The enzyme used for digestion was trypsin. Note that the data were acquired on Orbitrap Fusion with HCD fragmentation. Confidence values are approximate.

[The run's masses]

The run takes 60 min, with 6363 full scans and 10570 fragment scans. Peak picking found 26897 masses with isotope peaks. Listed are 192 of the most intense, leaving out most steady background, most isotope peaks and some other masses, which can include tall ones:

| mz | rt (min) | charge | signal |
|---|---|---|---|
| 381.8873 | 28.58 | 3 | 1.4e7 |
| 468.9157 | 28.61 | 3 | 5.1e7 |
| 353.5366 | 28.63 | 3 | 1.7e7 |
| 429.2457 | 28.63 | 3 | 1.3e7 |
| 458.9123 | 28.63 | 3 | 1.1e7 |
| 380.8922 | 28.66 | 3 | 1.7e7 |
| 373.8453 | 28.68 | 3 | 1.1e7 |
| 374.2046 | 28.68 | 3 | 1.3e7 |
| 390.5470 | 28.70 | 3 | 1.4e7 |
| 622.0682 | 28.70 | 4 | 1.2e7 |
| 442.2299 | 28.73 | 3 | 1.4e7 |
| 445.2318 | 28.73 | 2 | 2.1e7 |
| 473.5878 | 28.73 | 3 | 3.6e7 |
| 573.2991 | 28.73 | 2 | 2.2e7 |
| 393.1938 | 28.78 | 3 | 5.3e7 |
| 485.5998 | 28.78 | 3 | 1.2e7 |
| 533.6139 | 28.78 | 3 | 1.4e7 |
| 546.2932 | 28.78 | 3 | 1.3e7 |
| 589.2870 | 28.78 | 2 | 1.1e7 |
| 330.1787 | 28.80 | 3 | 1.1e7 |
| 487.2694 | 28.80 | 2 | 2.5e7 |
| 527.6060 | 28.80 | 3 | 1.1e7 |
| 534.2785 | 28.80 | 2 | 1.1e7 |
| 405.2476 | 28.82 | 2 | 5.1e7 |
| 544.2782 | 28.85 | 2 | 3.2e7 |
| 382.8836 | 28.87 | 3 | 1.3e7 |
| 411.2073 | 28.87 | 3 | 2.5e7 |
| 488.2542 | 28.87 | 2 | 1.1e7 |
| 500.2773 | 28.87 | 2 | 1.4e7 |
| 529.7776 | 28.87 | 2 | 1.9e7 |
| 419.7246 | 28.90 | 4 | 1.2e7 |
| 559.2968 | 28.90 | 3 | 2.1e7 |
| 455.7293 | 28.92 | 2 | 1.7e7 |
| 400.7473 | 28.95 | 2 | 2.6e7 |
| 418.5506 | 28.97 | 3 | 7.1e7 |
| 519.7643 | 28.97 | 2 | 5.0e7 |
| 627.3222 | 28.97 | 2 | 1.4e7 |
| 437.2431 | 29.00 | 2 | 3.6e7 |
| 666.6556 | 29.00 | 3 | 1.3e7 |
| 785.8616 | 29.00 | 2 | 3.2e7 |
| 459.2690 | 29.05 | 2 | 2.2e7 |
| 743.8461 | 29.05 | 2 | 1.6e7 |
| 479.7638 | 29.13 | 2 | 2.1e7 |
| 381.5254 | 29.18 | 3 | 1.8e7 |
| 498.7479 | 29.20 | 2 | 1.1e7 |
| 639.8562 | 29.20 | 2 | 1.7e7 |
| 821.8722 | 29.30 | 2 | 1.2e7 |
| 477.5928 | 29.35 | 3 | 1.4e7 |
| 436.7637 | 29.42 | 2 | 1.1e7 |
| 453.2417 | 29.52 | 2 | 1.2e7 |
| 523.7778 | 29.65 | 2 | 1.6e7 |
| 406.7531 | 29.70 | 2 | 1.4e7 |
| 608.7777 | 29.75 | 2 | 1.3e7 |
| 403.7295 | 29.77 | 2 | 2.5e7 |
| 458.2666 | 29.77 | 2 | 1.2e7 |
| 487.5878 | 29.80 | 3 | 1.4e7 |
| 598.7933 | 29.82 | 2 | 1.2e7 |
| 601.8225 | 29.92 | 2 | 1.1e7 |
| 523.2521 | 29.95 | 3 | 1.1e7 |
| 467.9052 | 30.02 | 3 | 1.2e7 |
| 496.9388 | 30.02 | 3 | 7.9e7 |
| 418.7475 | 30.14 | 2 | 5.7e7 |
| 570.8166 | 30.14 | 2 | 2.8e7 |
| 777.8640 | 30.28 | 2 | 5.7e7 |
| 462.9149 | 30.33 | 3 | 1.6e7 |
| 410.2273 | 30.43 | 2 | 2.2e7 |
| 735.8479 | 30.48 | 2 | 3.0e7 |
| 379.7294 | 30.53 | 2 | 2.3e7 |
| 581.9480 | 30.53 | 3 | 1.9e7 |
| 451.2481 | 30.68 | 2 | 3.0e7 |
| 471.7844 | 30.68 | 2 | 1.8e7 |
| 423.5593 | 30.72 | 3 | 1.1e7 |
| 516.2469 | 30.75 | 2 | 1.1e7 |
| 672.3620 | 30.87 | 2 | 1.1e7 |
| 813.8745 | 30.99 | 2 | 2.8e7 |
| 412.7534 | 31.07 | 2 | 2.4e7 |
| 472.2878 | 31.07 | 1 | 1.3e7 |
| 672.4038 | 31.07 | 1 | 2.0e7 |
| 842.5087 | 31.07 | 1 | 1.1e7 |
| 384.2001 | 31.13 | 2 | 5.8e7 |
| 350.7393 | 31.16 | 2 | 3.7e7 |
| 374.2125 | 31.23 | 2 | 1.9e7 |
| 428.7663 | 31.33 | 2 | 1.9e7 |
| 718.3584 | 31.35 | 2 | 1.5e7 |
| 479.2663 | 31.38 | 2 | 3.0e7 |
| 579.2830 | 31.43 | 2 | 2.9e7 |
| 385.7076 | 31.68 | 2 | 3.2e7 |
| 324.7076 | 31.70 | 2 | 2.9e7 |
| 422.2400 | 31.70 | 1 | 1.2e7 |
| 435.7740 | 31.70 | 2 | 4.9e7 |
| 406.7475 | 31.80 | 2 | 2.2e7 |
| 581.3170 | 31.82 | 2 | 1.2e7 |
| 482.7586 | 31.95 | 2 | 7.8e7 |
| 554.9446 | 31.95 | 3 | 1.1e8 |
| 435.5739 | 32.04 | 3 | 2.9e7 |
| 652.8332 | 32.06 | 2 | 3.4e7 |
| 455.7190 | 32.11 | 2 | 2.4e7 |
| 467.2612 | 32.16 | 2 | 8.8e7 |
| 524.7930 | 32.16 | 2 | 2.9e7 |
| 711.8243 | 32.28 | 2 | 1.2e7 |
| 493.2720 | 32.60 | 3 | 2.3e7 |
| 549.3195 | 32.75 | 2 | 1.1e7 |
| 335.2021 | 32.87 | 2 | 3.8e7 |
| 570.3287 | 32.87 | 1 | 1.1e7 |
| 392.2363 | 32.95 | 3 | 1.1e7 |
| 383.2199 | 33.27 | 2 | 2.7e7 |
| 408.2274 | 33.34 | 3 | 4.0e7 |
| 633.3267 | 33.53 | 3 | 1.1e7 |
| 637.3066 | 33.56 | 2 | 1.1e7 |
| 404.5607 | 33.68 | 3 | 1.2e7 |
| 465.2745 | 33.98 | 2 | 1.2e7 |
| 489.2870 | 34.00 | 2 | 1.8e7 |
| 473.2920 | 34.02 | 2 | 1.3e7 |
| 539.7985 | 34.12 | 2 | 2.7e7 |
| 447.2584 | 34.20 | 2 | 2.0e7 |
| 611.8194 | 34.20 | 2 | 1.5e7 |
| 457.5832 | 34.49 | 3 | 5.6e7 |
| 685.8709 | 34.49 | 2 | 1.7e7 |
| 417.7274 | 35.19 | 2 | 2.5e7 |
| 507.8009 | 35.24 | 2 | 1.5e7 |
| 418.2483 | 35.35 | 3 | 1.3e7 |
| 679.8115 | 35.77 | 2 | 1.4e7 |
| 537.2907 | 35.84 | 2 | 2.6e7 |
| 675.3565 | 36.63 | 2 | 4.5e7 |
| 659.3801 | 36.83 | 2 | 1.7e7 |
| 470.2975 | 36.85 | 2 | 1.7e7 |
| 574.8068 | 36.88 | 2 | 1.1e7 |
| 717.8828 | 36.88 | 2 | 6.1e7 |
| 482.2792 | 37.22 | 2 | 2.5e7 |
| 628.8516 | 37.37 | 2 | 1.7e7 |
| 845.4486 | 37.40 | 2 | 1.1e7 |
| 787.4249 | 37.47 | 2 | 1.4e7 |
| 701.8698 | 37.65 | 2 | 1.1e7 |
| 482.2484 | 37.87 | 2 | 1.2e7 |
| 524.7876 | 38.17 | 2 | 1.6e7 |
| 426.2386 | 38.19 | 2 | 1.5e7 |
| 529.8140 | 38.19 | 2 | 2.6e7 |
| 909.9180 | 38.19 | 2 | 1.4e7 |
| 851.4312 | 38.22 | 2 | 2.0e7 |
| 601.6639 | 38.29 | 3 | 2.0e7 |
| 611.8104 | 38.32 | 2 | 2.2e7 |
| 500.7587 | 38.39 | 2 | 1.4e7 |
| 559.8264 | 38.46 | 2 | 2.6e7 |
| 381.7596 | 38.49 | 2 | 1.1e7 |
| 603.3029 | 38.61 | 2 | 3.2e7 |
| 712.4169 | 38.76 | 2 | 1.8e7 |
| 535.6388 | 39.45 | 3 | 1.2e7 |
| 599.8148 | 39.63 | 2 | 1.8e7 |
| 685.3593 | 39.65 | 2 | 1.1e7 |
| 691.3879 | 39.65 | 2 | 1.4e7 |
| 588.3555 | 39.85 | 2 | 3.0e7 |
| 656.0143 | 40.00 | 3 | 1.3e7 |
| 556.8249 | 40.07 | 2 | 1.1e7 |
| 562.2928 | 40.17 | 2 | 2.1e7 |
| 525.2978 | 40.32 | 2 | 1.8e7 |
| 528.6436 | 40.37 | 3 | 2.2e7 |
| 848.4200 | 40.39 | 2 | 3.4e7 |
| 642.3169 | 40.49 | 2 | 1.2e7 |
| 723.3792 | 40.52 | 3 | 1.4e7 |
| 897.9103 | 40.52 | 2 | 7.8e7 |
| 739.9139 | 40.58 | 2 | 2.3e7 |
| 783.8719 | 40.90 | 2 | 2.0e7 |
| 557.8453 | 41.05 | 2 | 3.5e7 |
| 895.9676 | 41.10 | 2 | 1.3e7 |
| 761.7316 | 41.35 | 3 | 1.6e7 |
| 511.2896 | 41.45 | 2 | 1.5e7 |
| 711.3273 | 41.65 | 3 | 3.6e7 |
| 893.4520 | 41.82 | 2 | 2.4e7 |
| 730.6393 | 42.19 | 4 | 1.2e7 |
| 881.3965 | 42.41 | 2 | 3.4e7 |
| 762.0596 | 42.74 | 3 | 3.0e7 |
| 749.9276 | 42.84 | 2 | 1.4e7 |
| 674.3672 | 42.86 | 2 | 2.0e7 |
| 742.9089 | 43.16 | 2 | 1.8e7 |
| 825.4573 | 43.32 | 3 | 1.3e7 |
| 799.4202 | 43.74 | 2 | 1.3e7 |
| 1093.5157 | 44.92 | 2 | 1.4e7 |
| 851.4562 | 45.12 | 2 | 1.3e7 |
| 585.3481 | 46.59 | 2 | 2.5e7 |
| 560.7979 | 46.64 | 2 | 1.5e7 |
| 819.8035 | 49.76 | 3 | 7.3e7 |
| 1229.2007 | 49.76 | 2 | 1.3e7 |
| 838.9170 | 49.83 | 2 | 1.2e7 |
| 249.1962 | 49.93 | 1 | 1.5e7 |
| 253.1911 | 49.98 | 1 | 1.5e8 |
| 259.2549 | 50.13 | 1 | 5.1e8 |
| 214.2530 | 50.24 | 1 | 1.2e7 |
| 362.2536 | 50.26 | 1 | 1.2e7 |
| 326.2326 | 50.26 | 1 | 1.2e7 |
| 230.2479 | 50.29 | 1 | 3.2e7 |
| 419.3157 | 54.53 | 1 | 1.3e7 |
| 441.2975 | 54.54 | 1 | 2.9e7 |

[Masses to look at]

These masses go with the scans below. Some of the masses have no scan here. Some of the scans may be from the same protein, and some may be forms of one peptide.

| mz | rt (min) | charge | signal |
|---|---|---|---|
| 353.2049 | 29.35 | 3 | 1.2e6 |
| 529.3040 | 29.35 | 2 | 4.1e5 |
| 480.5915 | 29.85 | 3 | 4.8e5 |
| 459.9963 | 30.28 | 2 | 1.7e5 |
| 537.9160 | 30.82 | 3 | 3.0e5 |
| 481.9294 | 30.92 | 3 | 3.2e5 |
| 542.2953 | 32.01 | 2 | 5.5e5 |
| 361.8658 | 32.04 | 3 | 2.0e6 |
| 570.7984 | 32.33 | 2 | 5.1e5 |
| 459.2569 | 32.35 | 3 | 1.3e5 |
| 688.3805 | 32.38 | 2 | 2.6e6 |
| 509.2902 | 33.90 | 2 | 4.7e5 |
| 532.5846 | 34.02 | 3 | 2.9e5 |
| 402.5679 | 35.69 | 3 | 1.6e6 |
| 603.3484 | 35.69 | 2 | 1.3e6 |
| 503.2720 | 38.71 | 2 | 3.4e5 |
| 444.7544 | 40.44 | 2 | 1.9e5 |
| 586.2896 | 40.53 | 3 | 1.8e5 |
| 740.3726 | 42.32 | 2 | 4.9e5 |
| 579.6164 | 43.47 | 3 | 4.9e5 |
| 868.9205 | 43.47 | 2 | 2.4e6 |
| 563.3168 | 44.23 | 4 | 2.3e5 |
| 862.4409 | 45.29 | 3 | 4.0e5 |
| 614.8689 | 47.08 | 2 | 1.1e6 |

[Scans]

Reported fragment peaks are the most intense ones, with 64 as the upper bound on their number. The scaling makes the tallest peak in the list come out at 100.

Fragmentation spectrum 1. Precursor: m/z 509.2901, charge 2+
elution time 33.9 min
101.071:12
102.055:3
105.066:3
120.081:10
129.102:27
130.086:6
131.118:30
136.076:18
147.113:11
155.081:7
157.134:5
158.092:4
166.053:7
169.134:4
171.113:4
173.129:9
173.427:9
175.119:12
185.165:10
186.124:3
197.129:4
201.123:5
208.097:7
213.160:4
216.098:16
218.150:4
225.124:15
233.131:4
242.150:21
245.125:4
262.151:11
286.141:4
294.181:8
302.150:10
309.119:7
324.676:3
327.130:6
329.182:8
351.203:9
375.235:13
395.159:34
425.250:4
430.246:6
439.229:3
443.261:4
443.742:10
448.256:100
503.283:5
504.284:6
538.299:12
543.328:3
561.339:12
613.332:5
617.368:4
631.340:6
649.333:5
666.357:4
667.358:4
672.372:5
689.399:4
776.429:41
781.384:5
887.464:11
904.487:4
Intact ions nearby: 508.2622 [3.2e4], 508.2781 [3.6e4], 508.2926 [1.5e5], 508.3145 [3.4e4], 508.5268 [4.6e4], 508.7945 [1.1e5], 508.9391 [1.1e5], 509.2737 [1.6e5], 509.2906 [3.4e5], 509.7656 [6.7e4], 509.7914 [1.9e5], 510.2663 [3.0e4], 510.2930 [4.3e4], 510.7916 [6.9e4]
Peptide call: LQSQLPGFK
Estimated confidence: confident
Runners-up: none
What each peak is:
101.071:12 imm Q
102.055:3 ?
105.066:3 ?
120.081:10 imm F
129.102:27 y1-H2O
130.086:6 y1-NH3
131.118:30 ?
136.076:18 ?
147.113:11 y1
155.081:7 internal PG
157.134:5 ?
158.092:4 ?
166.053:7 ?
169.134:4 ?
171.113:4 ?
173.129:9 ?
173.427:9 ?
175.119:12 ?
185.165:10 ?
186.124:3 ?
197.129:4 ?
201.123:5 ?
208.097:7 ?
213.160:4 ?
216.098:16 internal QS
218.150:4 ?
225.124:15 b2-NH3
233.131:4 ?
242.150:21 b2
245.125:4 ?
262.151:11 ?
286.141:4 ?
294.181:8 y2
302.150:10 internal PGF
309.119:7 ?
324.676:3 ?
327.130:6 ?
329.182:8 b3
351.203:9 y3
375.235:13 ?
395.159:34 ?
425.250:4 ?
430.246:6 y4-H2O
439.229:3 b4-H2O
443.261:4 ?
443.742:10 y8-H2O^2
448.256:100 y4
503.283:5 ?
504.284:6 ?
538.299:12 ?
543.328:3 ?
561.339:12 y5
613.332:5 ?
617.368:4 ?
631.340:6 ?
649.333:5 ?
666.357:4 ?
667.358:4 ?
672.372:5 y6-NH3
689.399:4 y6
776.429:41 y7
781.384:5 ?
887.464:11 y8-NH3
904.487:4 y8

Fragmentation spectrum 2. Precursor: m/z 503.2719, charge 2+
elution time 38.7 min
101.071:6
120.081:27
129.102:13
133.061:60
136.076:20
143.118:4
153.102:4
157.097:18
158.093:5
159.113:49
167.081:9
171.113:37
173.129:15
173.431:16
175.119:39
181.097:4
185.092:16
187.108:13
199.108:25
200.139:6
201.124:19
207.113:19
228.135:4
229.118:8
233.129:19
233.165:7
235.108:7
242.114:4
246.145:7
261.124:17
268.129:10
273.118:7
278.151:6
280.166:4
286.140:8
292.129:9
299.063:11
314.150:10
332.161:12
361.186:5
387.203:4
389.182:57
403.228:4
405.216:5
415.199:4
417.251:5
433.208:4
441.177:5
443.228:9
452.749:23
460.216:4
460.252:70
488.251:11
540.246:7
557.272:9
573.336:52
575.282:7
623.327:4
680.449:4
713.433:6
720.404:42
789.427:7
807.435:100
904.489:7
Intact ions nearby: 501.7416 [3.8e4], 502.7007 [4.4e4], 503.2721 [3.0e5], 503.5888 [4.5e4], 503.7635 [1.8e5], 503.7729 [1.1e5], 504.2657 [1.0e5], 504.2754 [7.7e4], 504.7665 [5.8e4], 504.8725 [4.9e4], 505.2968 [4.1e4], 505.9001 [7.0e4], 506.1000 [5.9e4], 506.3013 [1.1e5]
Peptide call: TPSFLGLDR
Estimated confidence: confident
Runners-up: none
What each peak is:
101.071:6 ?
120.081:27 imm F
129.102:13 ?
133.061:60 ?
136.076:20 ?
143.118:4 ?
153.102:4 ?
157.097:18 internal PS-CO
158.093:5 y1-NH3
159.113:49 ?
167.081:9 internal PS-H2O
171.113:37 a2
173.129:15 ?
173.431:16 ?
175.119:39 y1
181.097:4 b2-H2O
185.092:16 internal PS
187.108:13 ?
199.108:25 b2
200.139:6 ?
201.124:19 internal LD-CO
207.113:19 internal SF-CO
228.135:4 ?
229.118:8 internal LD
233.129:19 ?
233.165:7 ?
235.108:7 internal SF
242.114:4 ?
246.145:7 ?
261.124:17 ?
268.129:10 b3-H2O
273.118:7 y2-NH3
278.151:6 ?
280.166:4 ?
286.140:8 b3
292.129:9 ?
299.063:11 ?
314.150:10 internal PSF-H2O
332.161:12 internal PSF
361.186:5 ?
387.203:4 ?
389.182:57 ?
403.228:4 y3
405.216:5 a4
415.199:4 b4-H2O
417.251:5 ?
433.208:4 b4
441.177:5 ?
443.228:9 y4-NH3
452.749:23 y8^2
460.216:4 ?
460.252:70 y4
488.251:11 ?
540.246:7 ?
557.272:9 ?
573.336:52 y5
575.282:7 ?
623.327:4 ?
680.449:4 ?
713.433:6 ?
720.404:42 y6
789.427:7 y7-H2O
807.435:100 y7
904.489:7 y8

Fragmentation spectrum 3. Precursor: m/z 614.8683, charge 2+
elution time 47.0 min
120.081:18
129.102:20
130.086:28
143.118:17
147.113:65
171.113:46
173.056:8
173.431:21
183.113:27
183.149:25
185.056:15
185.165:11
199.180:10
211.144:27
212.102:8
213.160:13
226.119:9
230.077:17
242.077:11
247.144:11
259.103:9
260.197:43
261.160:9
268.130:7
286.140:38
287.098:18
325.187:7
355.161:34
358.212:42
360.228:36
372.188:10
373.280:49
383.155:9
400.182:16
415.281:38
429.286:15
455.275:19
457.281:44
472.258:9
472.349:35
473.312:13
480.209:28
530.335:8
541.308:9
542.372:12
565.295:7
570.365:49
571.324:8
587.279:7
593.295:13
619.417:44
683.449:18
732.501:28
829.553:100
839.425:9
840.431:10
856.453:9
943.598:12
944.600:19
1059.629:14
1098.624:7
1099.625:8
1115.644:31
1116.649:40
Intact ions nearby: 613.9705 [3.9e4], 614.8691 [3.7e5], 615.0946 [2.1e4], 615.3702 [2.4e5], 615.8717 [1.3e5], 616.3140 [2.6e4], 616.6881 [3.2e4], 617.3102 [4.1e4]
Peptide call: LGDNPLFVLIK
Estimated confidence: confident
Runners-up: none
What each peak is:
120.081:18 imm F
129.102:20 y1-H2O
130.086:28 y1-NH3
143.118:17 a2
147.113:65 y1
171.113:46 b2
173.056:8 internal GD
173.431:21 ?
183.113:27 ?
183.149:25 internal PL-CO
185.056:15 ?
185.165:11 internal VL-CO
199.180:10 ?
211.144:27 internal PL
212.102:8 internal NP
213.160:13 internal VL
226.119:9 ?
230.077:17 internal DN
242.077:11 ?
247.144:11 internal FV
259.103:9 ?
260.197:43 y2
261.160:9 internal LF
268.130:7 b3-H2O
286.140:38 b3
287.098:18 internal GDN
325.187:7 internal NPL
355.161:34 ?
358.212:42 internal PLF
360.228:36 internal LFV
372.188:10 a4
373.280:49 y3
383.155:9 b4-NH3
400.182:16 b4
415.281:38 y7^2
429.286:15 ?
455.275:19 ?
457.281:44 internal PLFV
472.258:9 internal NPLF
472.349:35 y4
473.312:13 internal LFVL
480.209:28 b5-NH3
530.335:8 ?
541.308:9 ?
542.372:12 ?
565.295:7 ?
570.365:49 internal PLFVL
571.324:8 ?
587.279:7 ?
593.295:13 b6-NH3
619.417:44 y5
683.449:18 internal PLFVLI
732.501:28 y6
829.553:100 y7
839.425:9 b8-NH3
840.431:10 ?
856.453:9 b8
943.598:12 y8
944.600:19 ?
1059.629:14 ?
1098.624:7 y10-NH3
1099.625:8 y10-NH3 13C
1115.644:31 y10
1116.649:40 y10 13C

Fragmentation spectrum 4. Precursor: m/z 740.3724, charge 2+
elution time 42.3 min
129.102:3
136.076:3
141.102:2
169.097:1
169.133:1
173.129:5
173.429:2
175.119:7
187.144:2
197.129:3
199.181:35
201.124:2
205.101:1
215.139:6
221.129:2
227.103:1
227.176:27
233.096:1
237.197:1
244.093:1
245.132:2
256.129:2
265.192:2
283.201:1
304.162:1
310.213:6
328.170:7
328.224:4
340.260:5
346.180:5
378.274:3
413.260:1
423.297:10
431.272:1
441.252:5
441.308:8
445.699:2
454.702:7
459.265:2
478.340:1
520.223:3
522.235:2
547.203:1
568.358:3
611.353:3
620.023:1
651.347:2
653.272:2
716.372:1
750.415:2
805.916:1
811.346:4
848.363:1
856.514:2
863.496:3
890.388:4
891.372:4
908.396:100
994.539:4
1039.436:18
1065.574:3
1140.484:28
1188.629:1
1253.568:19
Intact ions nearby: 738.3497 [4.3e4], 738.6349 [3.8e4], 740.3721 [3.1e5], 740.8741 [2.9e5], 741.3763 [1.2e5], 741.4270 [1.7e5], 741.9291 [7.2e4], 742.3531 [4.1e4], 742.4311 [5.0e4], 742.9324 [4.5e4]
Peptide call: LILTMPASMSMER
Estimated confidence: confident
Runners-up: none
What each peak is:
129.102:3 ?
136.076:3 ?
141.102:2 internal PA-CO
169.097:1 internal PA
169.133:1 ?
173.129:5 ?
173.429:2 ?
175.119:7 y1
187.144:2 internal LT-CO
197.129:3 internal LT-H2O
199.181:35 a2
201.124:2 ?
205.101:1 internal TM-CO
215.139:6 internal LT
221.129:2 ?
227.103:1 ?
227.176:27 b2
233.096:1 internal TM
237.197:1 ?
244.093:1 ?
245.132:2 ?
256.129:2 internal PAS
265.192:2 ?
283.201:1 ?
304.162:1 y2
310.213:6 internal ILT-H2O
328.170:7 internal LTM-H2O
328.224:4 internal ILT
340.260:5 b3
346.180:5 internal LTM
378.274:3 ?
413.260:1 ?
423.297:10 b4-H2O
431.272:1 ?
441.252:5 ?
441.308:8 b4
445.699:2 y8-H2O^2
454.702:7 y8^2
459.265:2 internal ILTM
478.340:1 ?
520.223:3 y9^2
522.235:2 y4
547.203:1 ?
568.358:3 ?
611.353:3 ?
620.023:1 ?
651.347:2 ?
653.272:2 y5
716.372:1 ?
750.415:2 ?
805.916:1 ?
811.346:4 y7
848.363:1 ?
856.514:2 ?
863.496:3 ?
890.388:4 y8-H2O
891.372:4 y8-NH3
908.396:100 y8
994.539:4 ?
1039.436:18 y9
1065.574:3 ?
1140.484:28 y10
1188.629:1 ?
1253.568:19 y11

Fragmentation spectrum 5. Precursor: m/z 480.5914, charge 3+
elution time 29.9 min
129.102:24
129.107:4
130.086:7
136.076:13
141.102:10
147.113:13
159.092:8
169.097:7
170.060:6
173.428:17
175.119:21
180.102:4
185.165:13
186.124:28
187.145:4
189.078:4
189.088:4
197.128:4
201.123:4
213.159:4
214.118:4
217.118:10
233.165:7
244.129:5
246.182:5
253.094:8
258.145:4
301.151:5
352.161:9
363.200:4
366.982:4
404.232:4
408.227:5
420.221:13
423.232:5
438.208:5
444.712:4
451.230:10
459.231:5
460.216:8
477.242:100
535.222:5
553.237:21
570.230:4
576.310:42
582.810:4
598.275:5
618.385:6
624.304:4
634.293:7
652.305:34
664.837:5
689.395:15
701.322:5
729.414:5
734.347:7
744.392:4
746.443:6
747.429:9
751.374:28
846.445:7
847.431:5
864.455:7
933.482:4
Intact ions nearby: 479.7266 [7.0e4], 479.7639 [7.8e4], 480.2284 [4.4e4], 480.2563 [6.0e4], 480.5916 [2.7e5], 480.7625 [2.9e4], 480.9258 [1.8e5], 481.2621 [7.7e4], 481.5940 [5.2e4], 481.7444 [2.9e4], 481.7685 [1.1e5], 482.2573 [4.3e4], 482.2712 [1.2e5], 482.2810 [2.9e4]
Peptide call: SNVHDVVLVGGSTR
Estimated confidence: confident
Runners-up: none
What each peak is:
129.102:24 ?
129.107:4 ?
130.086:7 ?
136.076:13 ?
141.102:10 ?
147.113:13 ?
159.092:8 ?
169.097:7 ?
170.060:6 ?
173.428:17 ?
175.119:21 y1
180.102:4 ?
185.165:13 internal VL-CO
186.124:28 internal NV-CO
187.145:4 ?
189.078:4 ?
189.088:4 internal ST
197.128:4 ?
201.123:4 ?
213.159:4 internal VL
214.118:4 internal NV
217.118:10 ?
233.165:7 ?
244.129:5 ?
246.182:5 ?
253.094:8 internal HD
258.145:4 ?
301.151:5 b3
352.161:9 internal VHD
363.200:4 y3
366.982:4 ?
404.232:4 ?
408.227:5 ?
420.221:13 y4
423.232:5 ?
438.208:5 b4
444.712:4 ?
451.230:10 internal VHDV
459.231:5 y5-H2O
460.216:8 y5-NH3
477.242:100 y5
535.222:5 b5-H2O
553.237:21 b5
570.230:4 ?
576.310:42 y6
582.810:4 b12^2
598.275:5 ?
618.385:6 ?
624.304:4 ?
634.293:7 b6-H2O
652.305:34 b6
664.837:5 ?
689.395:15 y7
701.322:5 ?
729.414:5 ?
734.347:7 b7-NH3
744.392:4 ?
746.443:6 ?
747.429:9 ?
751.374:28 b7
846.445:7 b8-H2O
847.431:5 b8-NH3
864.455:7 b8
933.482:4 ?

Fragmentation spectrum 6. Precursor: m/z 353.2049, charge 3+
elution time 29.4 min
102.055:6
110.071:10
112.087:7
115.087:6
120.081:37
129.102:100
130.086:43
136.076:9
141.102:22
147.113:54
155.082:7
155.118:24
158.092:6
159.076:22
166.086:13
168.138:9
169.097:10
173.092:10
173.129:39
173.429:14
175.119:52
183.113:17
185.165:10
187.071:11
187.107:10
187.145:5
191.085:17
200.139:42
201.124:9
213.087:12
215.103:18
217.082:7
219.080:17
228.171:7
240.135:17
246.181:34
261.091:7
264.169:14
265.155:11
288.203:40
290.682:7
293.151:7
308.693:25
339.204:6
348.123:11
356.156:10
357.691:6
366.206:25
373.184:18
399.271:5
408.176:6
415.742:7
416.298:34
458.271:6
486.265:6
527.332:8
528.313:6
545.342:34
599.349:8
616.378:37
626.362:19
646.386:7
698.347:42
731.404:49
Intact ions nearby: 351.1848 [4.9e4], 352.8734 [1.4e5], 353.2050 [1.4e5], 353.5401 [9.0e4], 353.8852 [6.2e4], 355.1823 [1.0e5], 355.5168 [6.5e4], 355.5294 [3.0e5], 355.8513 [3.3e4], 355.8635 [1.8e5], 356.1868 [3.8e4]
Peptide call: NIVDAEKLR
Estimated confidence: confident
Runners-up: none
What each peak is:
102.055:6 imm E
110.071:10 ?
112.087:7 imm R-NH3
115.087:6 ?
120.081:37 ?
129.102:100 ?
130.086:43 ?
136.076:9 ?
141.102:22 ?
147.113:54 ?
155.082:7 ?
155.118:24 ?
158.092:6 y1-NH3
159.076:22 ?
166.086:13 ?
168.138:9 ?
169.097:10 ?
173.092:10 ?
173.129:39 ?
173.429:14 ?
175.119:52 y1
183.113:17 ?
185.165:10 ?
187.071:11 ?
187.107:10 ?
187.145:5 ?
191.085:17 ?
200.139:42 a2
201.124:9 ?
213.087:12 ?
215.103:18 ?
217.082:7 ?
219.080:17 ?
228.171:7 ?
240.135:17 ?
246.181:34 ?
261.091:7 ?
264.169:14 y4-H2O^2
265.155:11 ?
288.203:40 y2
290.682:7 ?
293.151:7 ?
308.693:25 y5^2
339.204:6 ?
348.123:11 ?
356.156:10 ?
357.691:6 y6-NH3^2
366.206:25 y6^2
373.184:18 ?
399.271:5 y3-NH3
408.176:6 ?
415.742:7 y7^2
416.298:34 y3
458.271:6 ?
486.265:6 ?
527.332:8 y4-H2O
528.313:6 y4-NH3
545.342:34 y4
599.349:8 y5-NH3
616.378:37 y5
626.362:19 ?
646.386:7 ?
698.347:42 ?
731.404:49 y6

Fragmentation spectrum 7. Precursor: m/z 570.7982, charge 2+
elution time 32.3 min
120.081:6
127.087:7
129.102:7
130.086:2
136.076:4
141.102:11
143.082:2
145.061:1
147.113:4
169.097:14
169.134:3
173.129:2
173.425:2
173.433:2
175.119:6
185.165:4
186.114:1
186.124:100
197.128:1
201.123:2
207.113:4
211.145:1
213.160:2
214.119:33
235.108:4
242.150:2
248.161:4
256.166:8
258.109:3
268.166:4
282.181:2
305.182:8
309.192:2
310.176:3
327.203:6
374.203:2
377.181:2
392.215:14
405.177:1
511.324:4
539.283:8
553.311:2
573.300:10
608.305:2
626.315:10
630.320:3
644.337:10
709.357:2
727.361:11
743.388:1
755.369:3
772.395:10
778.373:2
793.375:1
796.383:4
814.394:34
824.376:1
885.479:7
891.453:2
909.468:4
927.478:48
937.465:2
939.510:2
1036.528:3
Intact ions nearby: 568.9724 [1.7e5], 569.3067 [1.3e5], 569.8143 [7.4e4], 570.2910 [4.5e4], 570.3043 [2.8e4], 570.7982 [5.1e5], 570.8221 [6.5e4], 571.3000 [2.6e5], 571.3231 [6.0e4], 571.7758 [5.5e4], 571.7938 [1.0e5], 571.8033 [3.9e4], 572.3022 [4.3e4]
Peptide call: NVLSTSFSGTK
Estimated confidence: confident
Runners-up: none
What each peak is:
120.081:6 imm F
127.087:7 ?
129.102:7 y1-H2O
130.086:2 y1-NH3
136.076:4 ?
141.102:11 ?
143.082:2 ?
145.061:1 internal SG
147.113:4 y1
169.097:14 ?
169.134:3 ?
173.129:2 internal LS-CO
173.425:2 ?
173.433:2 ?
175.119:6 ?
185.165:4 internal VL-CO
186.114:1 ?
186.124:100 a2
197.128:1 ?
201.123:2 internal LS
207.113:4 internal SF-CO
211.145:1 ?
213.160:2 internal VL
214.119:33 b2
235.108:4 internal SF
242.150:2 ?
248.161:4 y2
256.166:8 ?
258.109:3 ?
268.166:4 ?
282.181:2 ?
305.182:8 y3
309.192:2 b3-H2O
310.176:3 b3-NH3
327.203:6 b3
374.203:2 y4-H2O
377.181:2 ?
392.215:14 y4
405.177:1 ?
511.324:4 ?
539.283:8 y5
553.311:2 ?
573.300:10 ?
608.305:2 y6-H2O
626.315:10 y6
630.320:3 ?
644.337:10 ?
709.357:2 y7-H2O
727.361:11 y7
743.388:1 ?
755.369:3 ?
772.395:10 ?
778.373:2 ?
793.375:1 ?
796.383:4 y8-H2O
814.394:34 y8
824.376:1 ?
885.479:7 ?
891.453:2 ?
909.468:4 y9-H2O
927.478:48 y9
937.465:2 ?
939.510:2 ?
1036.528:3 ?

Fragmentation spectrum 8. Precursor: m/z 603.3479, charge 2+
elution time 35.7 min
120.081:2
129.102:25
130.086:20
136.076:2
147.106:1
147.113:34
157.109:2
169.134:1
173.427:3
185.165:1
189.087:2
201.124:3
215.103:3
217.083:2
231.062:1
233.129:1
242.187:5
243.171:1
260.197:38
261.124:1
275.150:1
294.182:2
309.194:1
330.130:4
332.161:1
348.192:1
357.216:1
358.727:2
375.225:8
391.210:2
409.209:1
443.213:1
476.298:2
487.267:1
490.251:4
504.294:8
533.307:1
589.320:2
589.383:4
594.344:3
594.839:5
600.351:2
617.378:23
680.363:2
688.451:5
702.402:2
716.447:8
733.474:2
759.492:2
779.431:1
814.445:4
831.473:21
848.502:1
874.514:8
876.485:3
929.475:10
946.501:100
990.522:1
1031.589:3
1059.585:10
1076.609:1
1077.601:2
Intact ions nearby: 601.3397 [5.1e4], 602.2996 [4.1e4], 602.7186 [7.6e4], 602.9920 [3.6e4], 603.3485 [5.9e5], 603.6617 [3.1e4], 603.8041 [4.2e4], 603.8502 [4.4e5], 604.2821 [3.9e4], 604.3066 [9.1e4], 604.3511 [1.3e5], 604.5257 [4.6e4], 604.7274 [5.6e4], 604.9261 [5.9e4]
Peptide call: RYALLVDDLK
Estimated confidence: confident
Runners-up: none
What each peak is:
120.081:2 ?
129.102:25 y1-H2O
130.086:20 y1-NH3
136.076:2 imm Y
147.106:1 ?
147.113:34 y1
157.109:2 ?
169.134:1 ?
173.427:3 ?
185.165:1 ?
189.087:2 ?
201.124:3 ?
215.103:3 internal VD
217.083:2 ?
231.062:1 internal DD
233.129:1 ?
242.187:5 y2-H2O
243.171:1 y2-NH3
260.197:38 y2
261.124:1 ?
275.150:1 ?
294.182:2 ?
309.194:1 b5^2
330.130:4 internal VDD
332.161:1 ?
348.192:1 internal YAL
357.216:1 y3-H2O
358.727:2 b6^2
375.225:8 y3
391.210:2 b3
409.209:1 ?
443.213:1 internal LVDD
476.298:2 a4
487.267:1 b4-NH3
490.251:4 y4
504.294:8 b4
533.307:1 ?
589.320:2 y5
589.383:4 a5
594.344:3 p-H2O^2
594.839:5 p-NH3^2
600.351:2 b5-NH3
617.378:23 b5
680.363:2 ?
688.451:5 a6
702.402:2 y6
716.447:8 b6
733.474:2 ?
759.492:2 ?
779.431:1 ?
814.445:4 b7-NH3
831.473:21 b7
848.502:1 ?
874.514:8 ?
876.485:3 ?
929.475:10 b8-NH3
946.501:100 b8
990.522:1 ?
1031.589:3 a9
1059.585:10 b9
1076.609:1 ?
1077.601:2 ?

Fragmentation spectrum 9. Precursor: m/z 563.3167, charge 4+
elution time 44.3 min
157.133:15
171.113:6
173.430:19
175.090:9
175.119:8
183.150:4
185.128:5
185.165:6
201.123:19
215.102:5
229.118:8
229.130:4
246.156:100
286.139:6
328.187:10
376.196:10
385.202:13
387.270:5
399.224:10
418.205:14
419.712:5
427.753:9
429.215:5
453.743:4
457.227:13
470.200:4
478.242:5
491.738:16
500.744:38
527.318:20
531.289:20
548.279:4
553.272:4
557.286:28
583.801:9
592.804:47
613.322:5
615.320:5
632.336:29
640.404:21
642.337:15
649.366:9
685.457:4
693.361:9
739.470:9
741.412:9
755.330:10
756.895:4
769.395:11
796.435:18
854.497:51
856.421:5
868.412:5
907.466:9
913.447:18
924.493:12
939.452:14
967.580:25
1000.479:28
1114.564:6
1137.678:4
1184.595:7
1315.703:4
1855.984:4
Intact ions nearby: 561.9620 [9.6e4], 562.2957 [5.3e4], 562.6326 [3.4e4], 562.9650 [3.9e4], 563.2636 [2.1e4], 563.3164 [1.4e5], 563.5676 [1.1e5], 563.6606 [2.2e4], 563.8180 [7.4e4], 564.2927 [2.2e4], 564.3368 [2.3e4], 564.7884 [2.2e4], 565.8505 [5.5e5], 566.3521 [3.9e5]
Peptide call: LKGLDLVDLVALSGSHTIGDAR
Estimated confidence: confident
Runners-up: none
What each peak is:
157.133:15 internal AL-CO
171.113:6 internal GL
173.430:19 ?
175.090:9 ?
175.119:8 y1
183.150:4 ?
185.128:5 internal AL
185.165:6 ?
201.123:19 internal LS
215.102:5 internal VD
229.118:8 internal LD
229.130:4 y2-NH3
246.156:100 y2
286.139:6 internal GLD
328.187:10 internal DLV
376.196:10 y7-H2O^2
385.202:13 y7^2
387.270:5 ?
399.224:10 internal GLDL
418.205:14 y4
419.712:5 y8-H2O^2
427.753:9 b8^2
429.215:5 ?
453.743:4 ?
457.227:13 y9^2
470.200:4 ?
478.242:5 ?
491.738:16 y10-H2O^2
500.744:38 y10^2
527.318:20 b5
531.289:20 y5
548.279:4 y11-H2O^2
553.272:4 ?
557.286:28 y11^2
583.801:9 y12-H2O^2
592.804:47 y12^2
613.322:5 ?
615.320:5 ?
632.336:29 y6
640.404:21 b6
642.337:15 y13^2
649.366:9 ?
685.457:4 ?
693.361:9 ?
739.470:9 b7
741.412:9 ?
755.330:10 ?
756.895:4 ?
769.395:11 y7
796.435:18 ?
854.497:51 b8
856.421:5 y8
868.412:5 ?
907.466:9 ?
913.447:18 y9
924.493:12 ?
939.452:14 ?
967.580:25 b9
1000.479:28 y10
1114.564:6 ?
1137.678:4 b11
1184.595:7 y12
1315.703:4 ?
1855.984:4 ?

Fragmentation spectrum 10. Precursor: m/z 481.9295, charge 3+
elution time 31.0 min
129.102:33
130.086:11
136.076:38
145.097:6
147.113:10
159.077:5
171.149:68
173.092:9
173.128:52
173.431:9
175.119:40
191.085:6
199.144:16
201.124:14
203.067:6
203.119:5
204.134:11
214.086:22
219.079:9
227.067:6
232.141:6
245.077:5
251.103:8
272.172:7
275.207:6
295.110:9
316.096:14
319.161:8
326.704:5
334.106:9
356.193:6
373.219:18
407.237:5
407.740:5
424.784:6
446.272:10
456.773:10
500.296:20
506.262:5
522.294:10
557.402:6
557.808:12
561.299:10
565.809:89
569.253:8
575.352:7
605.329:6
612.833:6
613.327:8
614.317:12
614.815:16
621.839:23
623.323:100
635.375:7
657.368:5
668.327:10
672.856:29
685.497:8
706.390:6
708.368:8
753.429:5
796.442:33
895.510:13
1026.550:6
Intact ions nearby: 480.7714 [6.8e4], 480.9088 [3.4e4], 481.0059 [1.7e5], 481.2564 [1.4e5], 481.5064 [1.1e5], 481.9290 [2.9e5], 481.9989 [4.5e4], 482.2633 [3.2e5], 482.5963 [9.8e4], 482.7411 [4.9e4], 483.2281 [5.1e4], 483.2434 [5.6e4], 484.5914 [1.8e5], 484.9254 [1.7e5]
Peptide call: VVDSMVGNLRPTR
Estimated confidence: confident
Runners-up: none
What each peak is:
129.102:33 ?
130.086:11 ?
136.076:38 ?
145.097:6 ?
147.113:10 ?
159.077:5 ?
171.149:68 a2
173.092:9 ?
173.128:52 ?
173.431:9 ?
175.119:40 y1
191.085:6 internal SM-CO
199.144:16 b2
201.124:14 ?
203.067:6 internal DS
203.119:5 ?
204.134:11 ?
214.086:22 ?
219.079:9 internal SM
227.067:6 ?
232.141:6 ?
245.077:5 ?
251.103:8 ?
272.172:7 ?
275.207:6 ?
295.110:9 ?
316.096:14 internal DSM-H2O
319.161:8 ?
326.704:5 ?
334.106:9 internal DSM
356.193:6 y3-NH3
373.219:18 y3
407.237:5 y7^2
407.740:5 y7^2 13C
424.784:6 ?
446.272:10 ?
456.773:10 y8^2
500.296:20 ?
506.262:5 ?
522.294:10 y9^2
557.402:6 ?
557.808:12 ?
561.299:10 ?
565.809:89 y10^2
569.253:8 ?
575.352:7 ?
605.329:6 ?
612.833:6 ?
613.327:8 ?
614.317:12 y11-H2O^2
614.815:16 y11-H2O^2 13C
621.839:23 ?
623.323:100 y11^2
635.375:7 ?
657.368:5 ?
668.327:10 ?
672.856:29 y12^2
685.497:8 ?
706.390:6 ?
708.368:8 ?
753.429:5 ?
796.442:33 y7-NH3
895.510:13 y8-NH3
1026.550:6 y9-NH3

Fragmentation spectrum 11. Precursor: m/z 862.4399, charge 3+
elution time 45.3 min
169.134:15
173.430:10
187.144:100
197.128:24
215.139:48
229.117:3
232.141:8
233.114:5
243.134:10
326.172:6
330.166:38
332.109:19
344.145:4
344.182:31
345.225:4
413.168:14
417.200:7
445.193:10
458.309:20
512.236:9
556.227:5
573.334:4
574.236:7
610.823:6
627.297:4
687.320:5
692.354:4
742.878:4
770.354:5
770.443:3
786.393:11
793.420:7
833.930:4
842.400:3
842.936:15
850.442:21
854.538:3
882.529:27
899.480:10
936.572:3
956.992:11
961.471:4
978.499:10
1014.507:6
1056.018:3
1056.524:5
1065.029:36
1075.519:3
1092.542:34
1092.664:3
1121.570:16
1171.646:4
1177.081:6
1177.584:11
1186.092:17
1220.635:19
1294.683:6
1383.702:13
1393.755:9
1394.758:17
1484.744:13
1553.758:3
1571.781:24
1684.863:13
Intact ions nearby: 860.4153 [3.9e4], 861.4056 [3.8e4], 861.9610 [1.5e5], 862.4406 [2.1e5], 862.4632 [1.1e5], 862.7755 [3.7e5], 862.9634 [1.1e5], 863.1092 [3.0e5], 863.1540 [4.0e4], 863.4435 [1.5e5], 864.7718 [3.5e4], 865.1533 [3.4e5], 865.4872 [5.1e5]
Peptide call: TLEITDDILSTYKNQGGYDLLGR
Estimated confidence: confident
Runners-up: none
What each peak is:
169.134:15 ?
173.430:10 ?
187.144:100 a2
197.128:24 b2-H2O
215.139:48 b2
229.117:3 internal DI
232.141:8 y2
233.114:5 ?
243.134:10 internal LE
326.172:6 b3-H2O
330.166:38 internal ITD
332.109:19 internal TDD
344.145:4 internal DDI
344.182:31 b3
345.225:4 y3
413.168:14 ?
417.200:7 ?
445.193:10 internal ITDD
458.309:20 y4
512.236:9 ?
556.227:5 ?
573.334:4 y5
574.236:7 ?
610.823:6 y11^2
627.297:4 ?
687.320:5 ?
692.354:4 y12^2
742.878:4 y13^2
770.354:5 b7-H2O
770.443:3 ?
786.393:11 y14^2
793.420:7 y7
833.930:4 y15-H2O^2
842.400:3 ?
842.936:15 y15^2
850.442:21 y8
854.538:3 ?
882.529:27 ?
899.480:10 y16^2
936.572:3 ?
956.992:11 y17^2
961.471:4 y9-NH3
978.499:10 y9
1014.507:6 y18^2
1056.018:3 y19-H2O^2
1056.524:5 y19-NH3^2
1065.029:36 y19^2
1075.519:3 y10-NH3
1092.542:34 y10
1092.664:3 ?
1121.570:16 y20^2
1171.646:4 ?
1177.081:6 y21-H2O^2
1177.584:11 b21^2
1186.092:17 y21^2
1220.635:19 y11
1294.683:6 ?
1383.702:13 y12
1393.755:9 ?
1394.758:17 ?
1484.744:13 y13
1553.758:3 y14-H2O
1571.781:24 y14
1684.863:13 y15

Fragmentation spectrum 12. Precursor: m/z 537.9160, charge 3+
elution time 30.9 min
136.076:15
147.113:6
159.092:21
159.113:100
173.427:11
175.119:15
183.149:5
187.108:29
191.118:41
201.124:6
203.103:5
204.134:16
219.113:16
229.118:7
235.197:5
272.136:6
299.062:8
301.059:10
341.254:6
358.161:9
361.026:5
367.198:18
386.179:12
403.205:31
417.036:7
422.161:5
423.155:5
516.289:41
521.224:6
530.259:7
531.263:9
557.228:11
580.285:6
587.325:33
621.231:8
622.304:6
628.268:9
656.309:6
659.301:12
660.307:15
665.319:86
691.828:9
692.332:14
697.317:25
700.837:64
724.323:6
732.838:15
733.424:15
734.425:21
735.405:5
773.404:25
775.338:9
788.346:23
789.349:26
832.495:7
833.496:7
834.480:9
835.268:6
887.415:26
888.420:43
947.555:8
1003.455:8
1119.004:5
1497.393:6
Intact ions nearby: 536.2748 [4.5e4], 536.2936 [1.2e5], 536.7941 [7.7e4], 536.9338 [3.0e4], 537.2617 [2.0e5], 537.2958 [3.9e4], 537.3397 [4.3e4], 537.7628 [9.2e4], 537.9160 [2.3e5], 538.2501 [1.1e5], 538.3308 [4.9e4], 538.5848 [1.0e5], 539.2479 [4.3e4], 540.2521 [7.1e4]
Peptide call: FASM(+15.99)RDDWAINNR
Estimated confidence: confident
Runners-up: none
What each peak is:
136.076:15 ?
147.113:6 ?
159.092:21 imm W
159.113:100 ?
173.427:11 ?
175.119:15 y1
183.149:5 ?
187.108:29 ?
191.118:41 a2
201.124:6 ?
203.103:5 ?
204.134:16 ?
219.113:16 b2
229.118:7 ?
235.197:5 ?
272.136:6 y2-NH3
299.062:8 ?
301.059:10 ?
341.254:6 ?
358.161:9 ?
361.026:5 ?
367.198:18 ?
386.179:12 y3-NH3
403.205:31 y3
417.036:7 ?
422.161:5 ?
423.155:5 ?
516.289:41 y4
521.224:6 ?
530.259:7 ?
531.263:9 ?
557.228:11 ?
580.285:6 y9^2
587.325:33 y5
621.231:8 ?
622.304:6 ?
628.268:9 ?
656.309:6 ?
659.301:12 ?
660.307:15 b6-CH4SO
665.319:86 y11-CH4SO^2
691.828:9 ?
692.332:14 ?
697.317:25 y11^2
700.837:64 y12-CH4SO^2
724.323:6 y12-NH3^2
732.838:15 y12^2
733.424:15 ?
734.425:21 ?
735.405:5 ?
773.404:25 y6
775.338:9 b7-CH4SO
788.346:23 ?
789.349:26 ?
832.495:7 ?
833.496:7 ?
834.480:9 ?
835.268:6 ?
887.415:26 ?
888.420:43 ?
947.555:8 ?
1003.455:8 y8
1119.004:5 ?
1497.393:6 ?

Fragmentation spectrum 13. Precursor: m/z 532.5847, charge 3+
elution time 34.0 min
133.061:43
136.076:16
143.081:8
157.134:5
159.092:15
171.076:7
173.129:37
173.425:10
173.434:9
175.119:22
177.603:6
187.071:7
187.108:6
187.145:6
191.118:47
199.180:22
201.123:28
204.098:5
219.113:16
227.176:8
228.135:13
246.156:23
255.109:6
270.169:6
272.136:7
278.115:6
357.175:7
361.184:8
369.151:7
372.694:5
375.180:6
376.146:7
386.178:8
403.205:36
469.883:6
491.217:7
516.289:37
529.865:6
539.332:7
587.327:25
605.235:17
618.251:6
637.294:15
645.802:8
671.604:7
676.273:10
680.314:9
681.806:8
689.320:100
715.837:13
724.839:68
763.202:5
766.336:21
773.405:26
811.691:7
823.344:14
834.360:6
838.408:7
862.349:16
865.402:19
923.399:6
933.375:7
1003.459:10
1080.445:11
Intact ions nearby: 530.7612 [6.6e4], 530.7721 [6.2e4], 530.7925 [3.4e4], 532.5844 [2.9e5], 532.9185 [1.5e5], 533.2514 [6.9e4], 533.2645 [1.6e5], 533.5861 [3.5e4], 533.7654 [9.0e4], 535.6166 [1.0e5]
Compared with scan 12, the neutral mass is about 15.99 Da lighter. The peaks in common include scan 12's b2, y1, y3, y4, y5, y6 and y8. Shifted by that mass, divided by the ion's charge: that scan's y11^2 to 689.320, y12^2 to 724.839.
Peptide call: FASMRDDWAINNR
Estimated confidence: confident
Runners-up: none
What each peak is:
133.061:43 ?
136.076:16 ?
143.081:8 ?
157.134:5 ?
159.092:15 imm W
171.076:7 ?
173.129:37 ?
173.425:10 ?
173.434:9 ?
175.119:22 y1
177.603:6 ?
187.071:7 ?
187.108:6 ?
187.145:6 ?
191.118:47 a2
199.180:22 ?
201.123:28 ?
204.098:5 ?
219.113:16 b2
227.176:8 ?
228.135:13 internal IN
246.156:23 ?
255.109:6 ?
270.169:6 ?
272.136:7 y2-NH3
278.115:6 ?
357.175:7 ?
361.184:8 ?
369.151:7 ?
372.694:5 ?
375.180:6 internal SMR
376.146:7 ?
386.178:8 y3-NH3
403.205:36 y3
469.883:6 ?
491.217:7 ?
516.289:37 y4
529.865:6 ?
539.332:7 ?
587.327:25 y5
605.235:17 ?
618.251:6 ?
637.294:15 y10-NH3^2
645.802:8 y10^2
671.604:7 ?
676.273:10 ?
680.314:9 y11-H2O^2
681.806:8 ?
689.320:100 y11^2
715.837:13 y12-H2O^2
724.839:68 y12^2
763.202:5 ?
766.336:21 ?
773.405:26 y6
811.691:7 ?
823.344:14 b7
834.360:6 ?
838.408:7 ?
862.349:16 ?
865.402:19 ?
923.399:6 ?
933.375:7 ?
1003.459:10 y8
1080.445:11 ?

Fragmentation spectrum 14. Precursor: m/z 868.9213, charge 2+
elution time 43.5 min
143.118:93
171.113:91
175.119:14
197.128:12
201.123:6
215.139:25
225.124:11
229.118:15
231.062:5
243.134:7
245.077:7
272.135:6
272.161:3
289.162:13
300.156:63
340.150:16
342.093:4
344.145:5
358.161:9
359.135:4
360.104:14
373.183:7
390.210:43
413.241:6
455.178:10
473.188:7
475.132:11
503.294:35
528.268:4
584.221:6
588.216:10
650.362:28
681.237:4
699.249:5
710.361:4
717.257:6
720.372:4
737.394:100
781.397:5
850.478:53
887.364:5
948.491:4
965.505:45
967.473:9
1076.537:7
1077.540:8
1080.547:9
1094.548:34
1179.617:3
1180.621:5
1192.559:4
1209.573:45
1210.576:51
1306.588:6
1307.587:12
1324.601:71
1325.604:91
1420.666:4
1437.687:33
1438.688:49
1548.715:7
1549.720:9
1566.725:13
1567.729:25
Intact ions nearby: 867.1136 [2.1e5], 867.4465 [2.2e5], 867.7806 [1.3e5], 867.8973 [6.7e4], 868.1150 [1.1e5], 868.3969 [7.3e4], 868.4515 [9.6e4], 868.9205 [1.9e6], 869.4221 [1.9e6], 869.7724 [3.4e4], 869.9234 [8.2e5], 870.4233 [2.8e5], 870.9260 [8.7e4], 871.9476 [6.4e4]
Peptide call: GIELDDEDISFLTNR
Estimated confidence: confident
Runners-up: none
What each peak is:
143.118:93 a2
171.113:91 b2
175.119:14 y1
197.128:12 internal LT-H2O
201.123:6 internal IS
215.139:25 internal LT
225.124:11 internal IE-H2O
229.118:15 internal LD
231.062:5 internal DD
243.134:7 internal IE
245.077:7 internal DE
272.135:6 y2-NH3
272.161:3 a3
289.162:13 y2
300.156:63 b3
340.150:16 internal ELD-H2O
342.093:4 internal DDE-H2O
344.145:5 internal LDD
358.161:9 internal ELD
359.135:4 ?
360.104:14 internal DDE
373.183:7 y3-NH3
390.210:43 y3
413.241:6 b4
455.178:10 ?
473.188:7 internal ELDD
475.132:11 internal DDED
503.294:35 y4
528.268:4 b5
584.221:6 ?
588.216:10 ?
650.362:28 y5
681.237:4 ?
699.249:5 ?
710.361:4 ?
717.257:6 ?
720.372:4 y6-NH3
737.394:100 y6
781.397:5 ?
850.478:53 y7
887.364:5 b8
948.491:4 ?
965.505:45 y8
967.473:9 ?
1076.537:7 y9-H2O
1077.540:8 y9-H2O 13C
1080.547:9 ?
1094.548:34 y9
1179.617:3 ?
1180.621:5 ?
1192.559:4 y10-NH3
1209.573:45 y10
1210.576:51 y10 13C
1306.588:6 y11-H2O
1307.587:12 y11-NH3
1324.601:71 y11
1325.604:91 y11 13C
1420.666:4 y12-NH3
1437.687:33 y12
1438.688:49 y12 13C
1548.715:7 y13-H2O
1549.720:9 y13-H2O 13C
1566.725:13 y13
1567.729:25 y13 13C

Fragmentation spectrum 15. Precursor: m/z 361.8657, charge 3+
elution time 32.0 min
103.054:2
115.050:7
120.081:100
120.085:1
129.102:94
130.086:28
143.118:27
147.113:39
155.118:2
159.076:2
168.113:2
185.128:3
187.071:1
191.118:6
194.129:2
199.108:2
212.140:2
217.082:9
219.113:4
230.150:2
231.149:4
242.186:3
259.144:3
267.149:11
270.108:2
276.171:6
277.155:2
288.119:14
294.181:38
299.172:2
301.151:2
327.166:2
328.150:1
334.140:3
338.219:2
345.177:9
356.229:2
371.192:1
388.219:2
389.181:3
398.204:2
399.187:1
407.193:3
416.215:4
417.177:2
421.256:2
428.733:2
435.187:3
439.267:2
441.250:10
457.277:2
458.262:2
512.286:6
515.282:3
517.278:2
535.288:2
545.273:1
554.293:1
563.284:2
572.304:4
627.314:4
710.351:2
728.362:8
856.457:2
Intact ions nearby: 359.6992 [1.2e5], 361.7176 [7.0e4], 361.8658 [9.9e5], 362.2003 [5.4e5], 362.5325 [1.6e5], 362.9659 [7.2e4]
Peptide call: GGIKTDAFFK
Estimated confidence: confident
Runners-up: none
What each peak is:
103.054:2 ?
115.050:7 b2
120.081:100 imm F
120.085:1 ?
129.102:94 y1-H2O
130.086:28 y1-NH3
143.118:27 ?
147.113:39 y1
155.118:2 ?
159.076:2 internal DA-CO
168.113:2 ?
185.128:3 ?
187.071:1 internal DA
191.118:6 internal AF-CO
194.129:2 ?
199.108:2 ?
212.140:2 internal KT-H2O
217.082:9 internal TD
219.113:4 internal AF
230.150:2 internal KT
231.149:4 ?
242.186:3 internal IK
259.144:3 ?
267.149:11 ?
270.108:2 internal TDA-H2O
276.171:6 y2-H2O
277.155:2 y2-NH3
288.119:14 internal TDA
294.181:38 y2
299.172:2 ?
301.151:2 ?
327.166:2 internal KTD-H2O
328.150:1 ?
334.140:3 internal DAF
338.219:2 b4-H2O
345.177:9 internal KTD
356.229:2 b4
371.192:1 ?
388.219:2 ?
389.181:3 ?
398.204:2 ?
399.187:1 ?
407.193:3 ?
416.215:4 internal KTDA
417.177:2 ?
421.256:2 ?
428.733:2 y7^2
435.187:3 internal TDAF
439.267:2 b5-H2O
441.250:10 y3
457.277:2 b5
458.262:2 internal IKTD
512.286:6 y4
515.282:3 ?
517.278:2 ?
535.288:2 ?
545.273:1 ?
554.293:1 b6-H2O
563.284:2 ?
572.304:4 b6
627.314:4 y5
710.351:2 y6-H2O
728.362:8 y6
856.457:2 y7

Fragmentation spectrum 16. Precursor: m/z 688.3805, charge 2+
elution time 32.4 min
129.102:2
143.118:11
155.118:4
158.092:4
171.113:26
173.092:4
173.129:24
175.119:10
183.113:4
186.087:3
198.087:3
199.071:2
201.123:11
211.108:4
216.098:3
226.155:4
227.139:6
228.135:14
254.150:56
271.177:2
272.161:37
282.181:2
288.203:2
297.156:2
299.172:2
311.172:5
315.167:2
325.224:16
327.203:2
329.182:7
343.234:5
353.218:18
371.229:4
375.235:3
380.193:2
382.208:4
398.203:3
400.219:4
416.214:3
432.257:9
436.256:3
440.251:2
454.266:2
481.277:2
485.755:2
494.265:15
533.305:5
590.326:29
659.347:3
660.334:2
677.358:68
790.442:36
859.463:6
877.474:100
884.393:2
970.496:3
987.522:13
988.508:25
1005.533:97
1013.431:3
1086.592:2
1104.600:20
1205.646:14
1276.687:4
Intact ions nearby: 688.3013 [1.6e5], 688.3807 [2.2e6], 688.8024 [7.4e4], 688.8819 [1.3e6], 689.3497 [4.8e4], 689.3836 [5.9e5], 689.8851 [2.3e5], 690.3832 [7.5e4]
Peptide call: VATVQSLSGTGSLR
Estimated confidence: confident
Runners-up: none
What each peak is:
129.102:2 ?
143.118:11 a2
155.118:4 ?
158.092:4 y1-NH3
171.113:26 b2
173.092:4 internal AT
173.129:24 internal TV-CO
175.119:10 y1
183.113:4 internal TV-H2O
186.087:3 ?
198.087:3 internal QS-H2O
199.071:2 ?
201.123:11 internal TV
211.108:4 ?
216.098:3 internal QS
226.155:4 ?
227.139:6 ?
228.135:14 internal VQ
254.150:56 b3-H2O
271.177:2 y2-NH3
272.161:37 b3
282.181:2 ?
288.203:2 y2
297.156:2 internal VQS-H2O
299.172:2 ?
311.172:5 internal TVQ-H2O
315.167:2 internal VQS
325.224:16 ?
327.203:2 ?
329.182:7 internal TVQ
343.234:5 a4
353.218:18 b4-H2O
371.229:4 b4
375.235:3 y3
380.193:2 ?
382.208:4 ?
398.203:3 ?
400.219:4 internal ATVQ
416.214:3 internal TVQS
432.257:9 y4
436.256:3 ?
440.251:2 ?
454.266:2 ?
481.277:2 b5-H2O
485.755:2 ?
494.265:15 y10-H2O^2
533.305:5 y5
590.326:29 y6
659.347:3 y7-H2O
660.334:2 y7-NH3
677.358:68 y7
790.442:36 y8
859.463:6 y9-H2O
877.474:100 y9
884.393:2 ?
970.496:3 ?
987.522:13 y10-H2O
988.508:25 y10-NH3
1005.533:97 y10
1013.431:3 ?
1086.592:2 y11-H2O
1104.600:20 y11
1205.646:14 y12
1276.687:4 y13

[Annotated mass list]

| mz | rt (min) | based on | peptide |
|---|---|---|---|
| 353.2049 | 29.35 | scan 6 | NIVDAEKLR |
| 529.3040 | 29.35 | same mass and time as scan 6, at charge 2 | NIVDAEKLR |
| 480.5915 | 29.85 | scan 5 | SNVHDVVLVGGSTR |
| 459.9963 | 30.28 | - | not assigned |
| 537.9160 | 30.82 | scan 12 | FASM(+15.99)RDDWAINNR |
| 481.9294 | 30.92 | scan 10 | VVDSMVGNLRPTR |
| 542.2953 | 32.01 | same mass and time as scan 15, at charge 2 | GGIKTDAFFK |
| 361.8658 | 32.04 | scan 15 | GGIKTDAFFK |
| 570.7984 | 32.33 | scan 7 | NVLSTSFSGTK |
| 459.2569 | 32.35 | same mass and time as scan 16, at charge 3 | VATVQSLSGTGSLR |
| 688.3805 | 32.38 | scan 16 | VATVQSLSGTGSLR |
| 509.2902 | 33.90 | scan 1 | LQSQLPGFK |
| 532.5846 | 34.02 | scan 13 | FASMRDDWAINNR |
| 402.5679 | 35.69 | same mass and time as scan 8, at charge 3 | RYALLVDDLK |
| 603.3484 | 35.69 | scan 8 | RYALLVDDLK |
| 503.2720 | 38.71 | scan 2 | TPSFLGLDR |
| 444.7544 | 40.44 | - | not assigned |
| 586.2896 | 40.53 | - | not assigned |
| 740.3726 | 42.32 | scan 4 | LILTMPASMSMER |
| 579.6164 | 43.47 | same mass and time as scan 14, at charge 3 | GIELDDEDISFLTNR |
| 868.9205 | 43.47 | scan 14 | GIELDDEDISFLTNR |
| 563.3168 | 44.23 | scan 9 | LKGLDLVDLVALSGSHTIGDAR |
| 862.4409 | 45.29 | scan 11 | TLEITDDILSTYKNQGGYDLLGR |
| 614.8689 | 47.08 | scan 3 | LGDNPLFVLIK |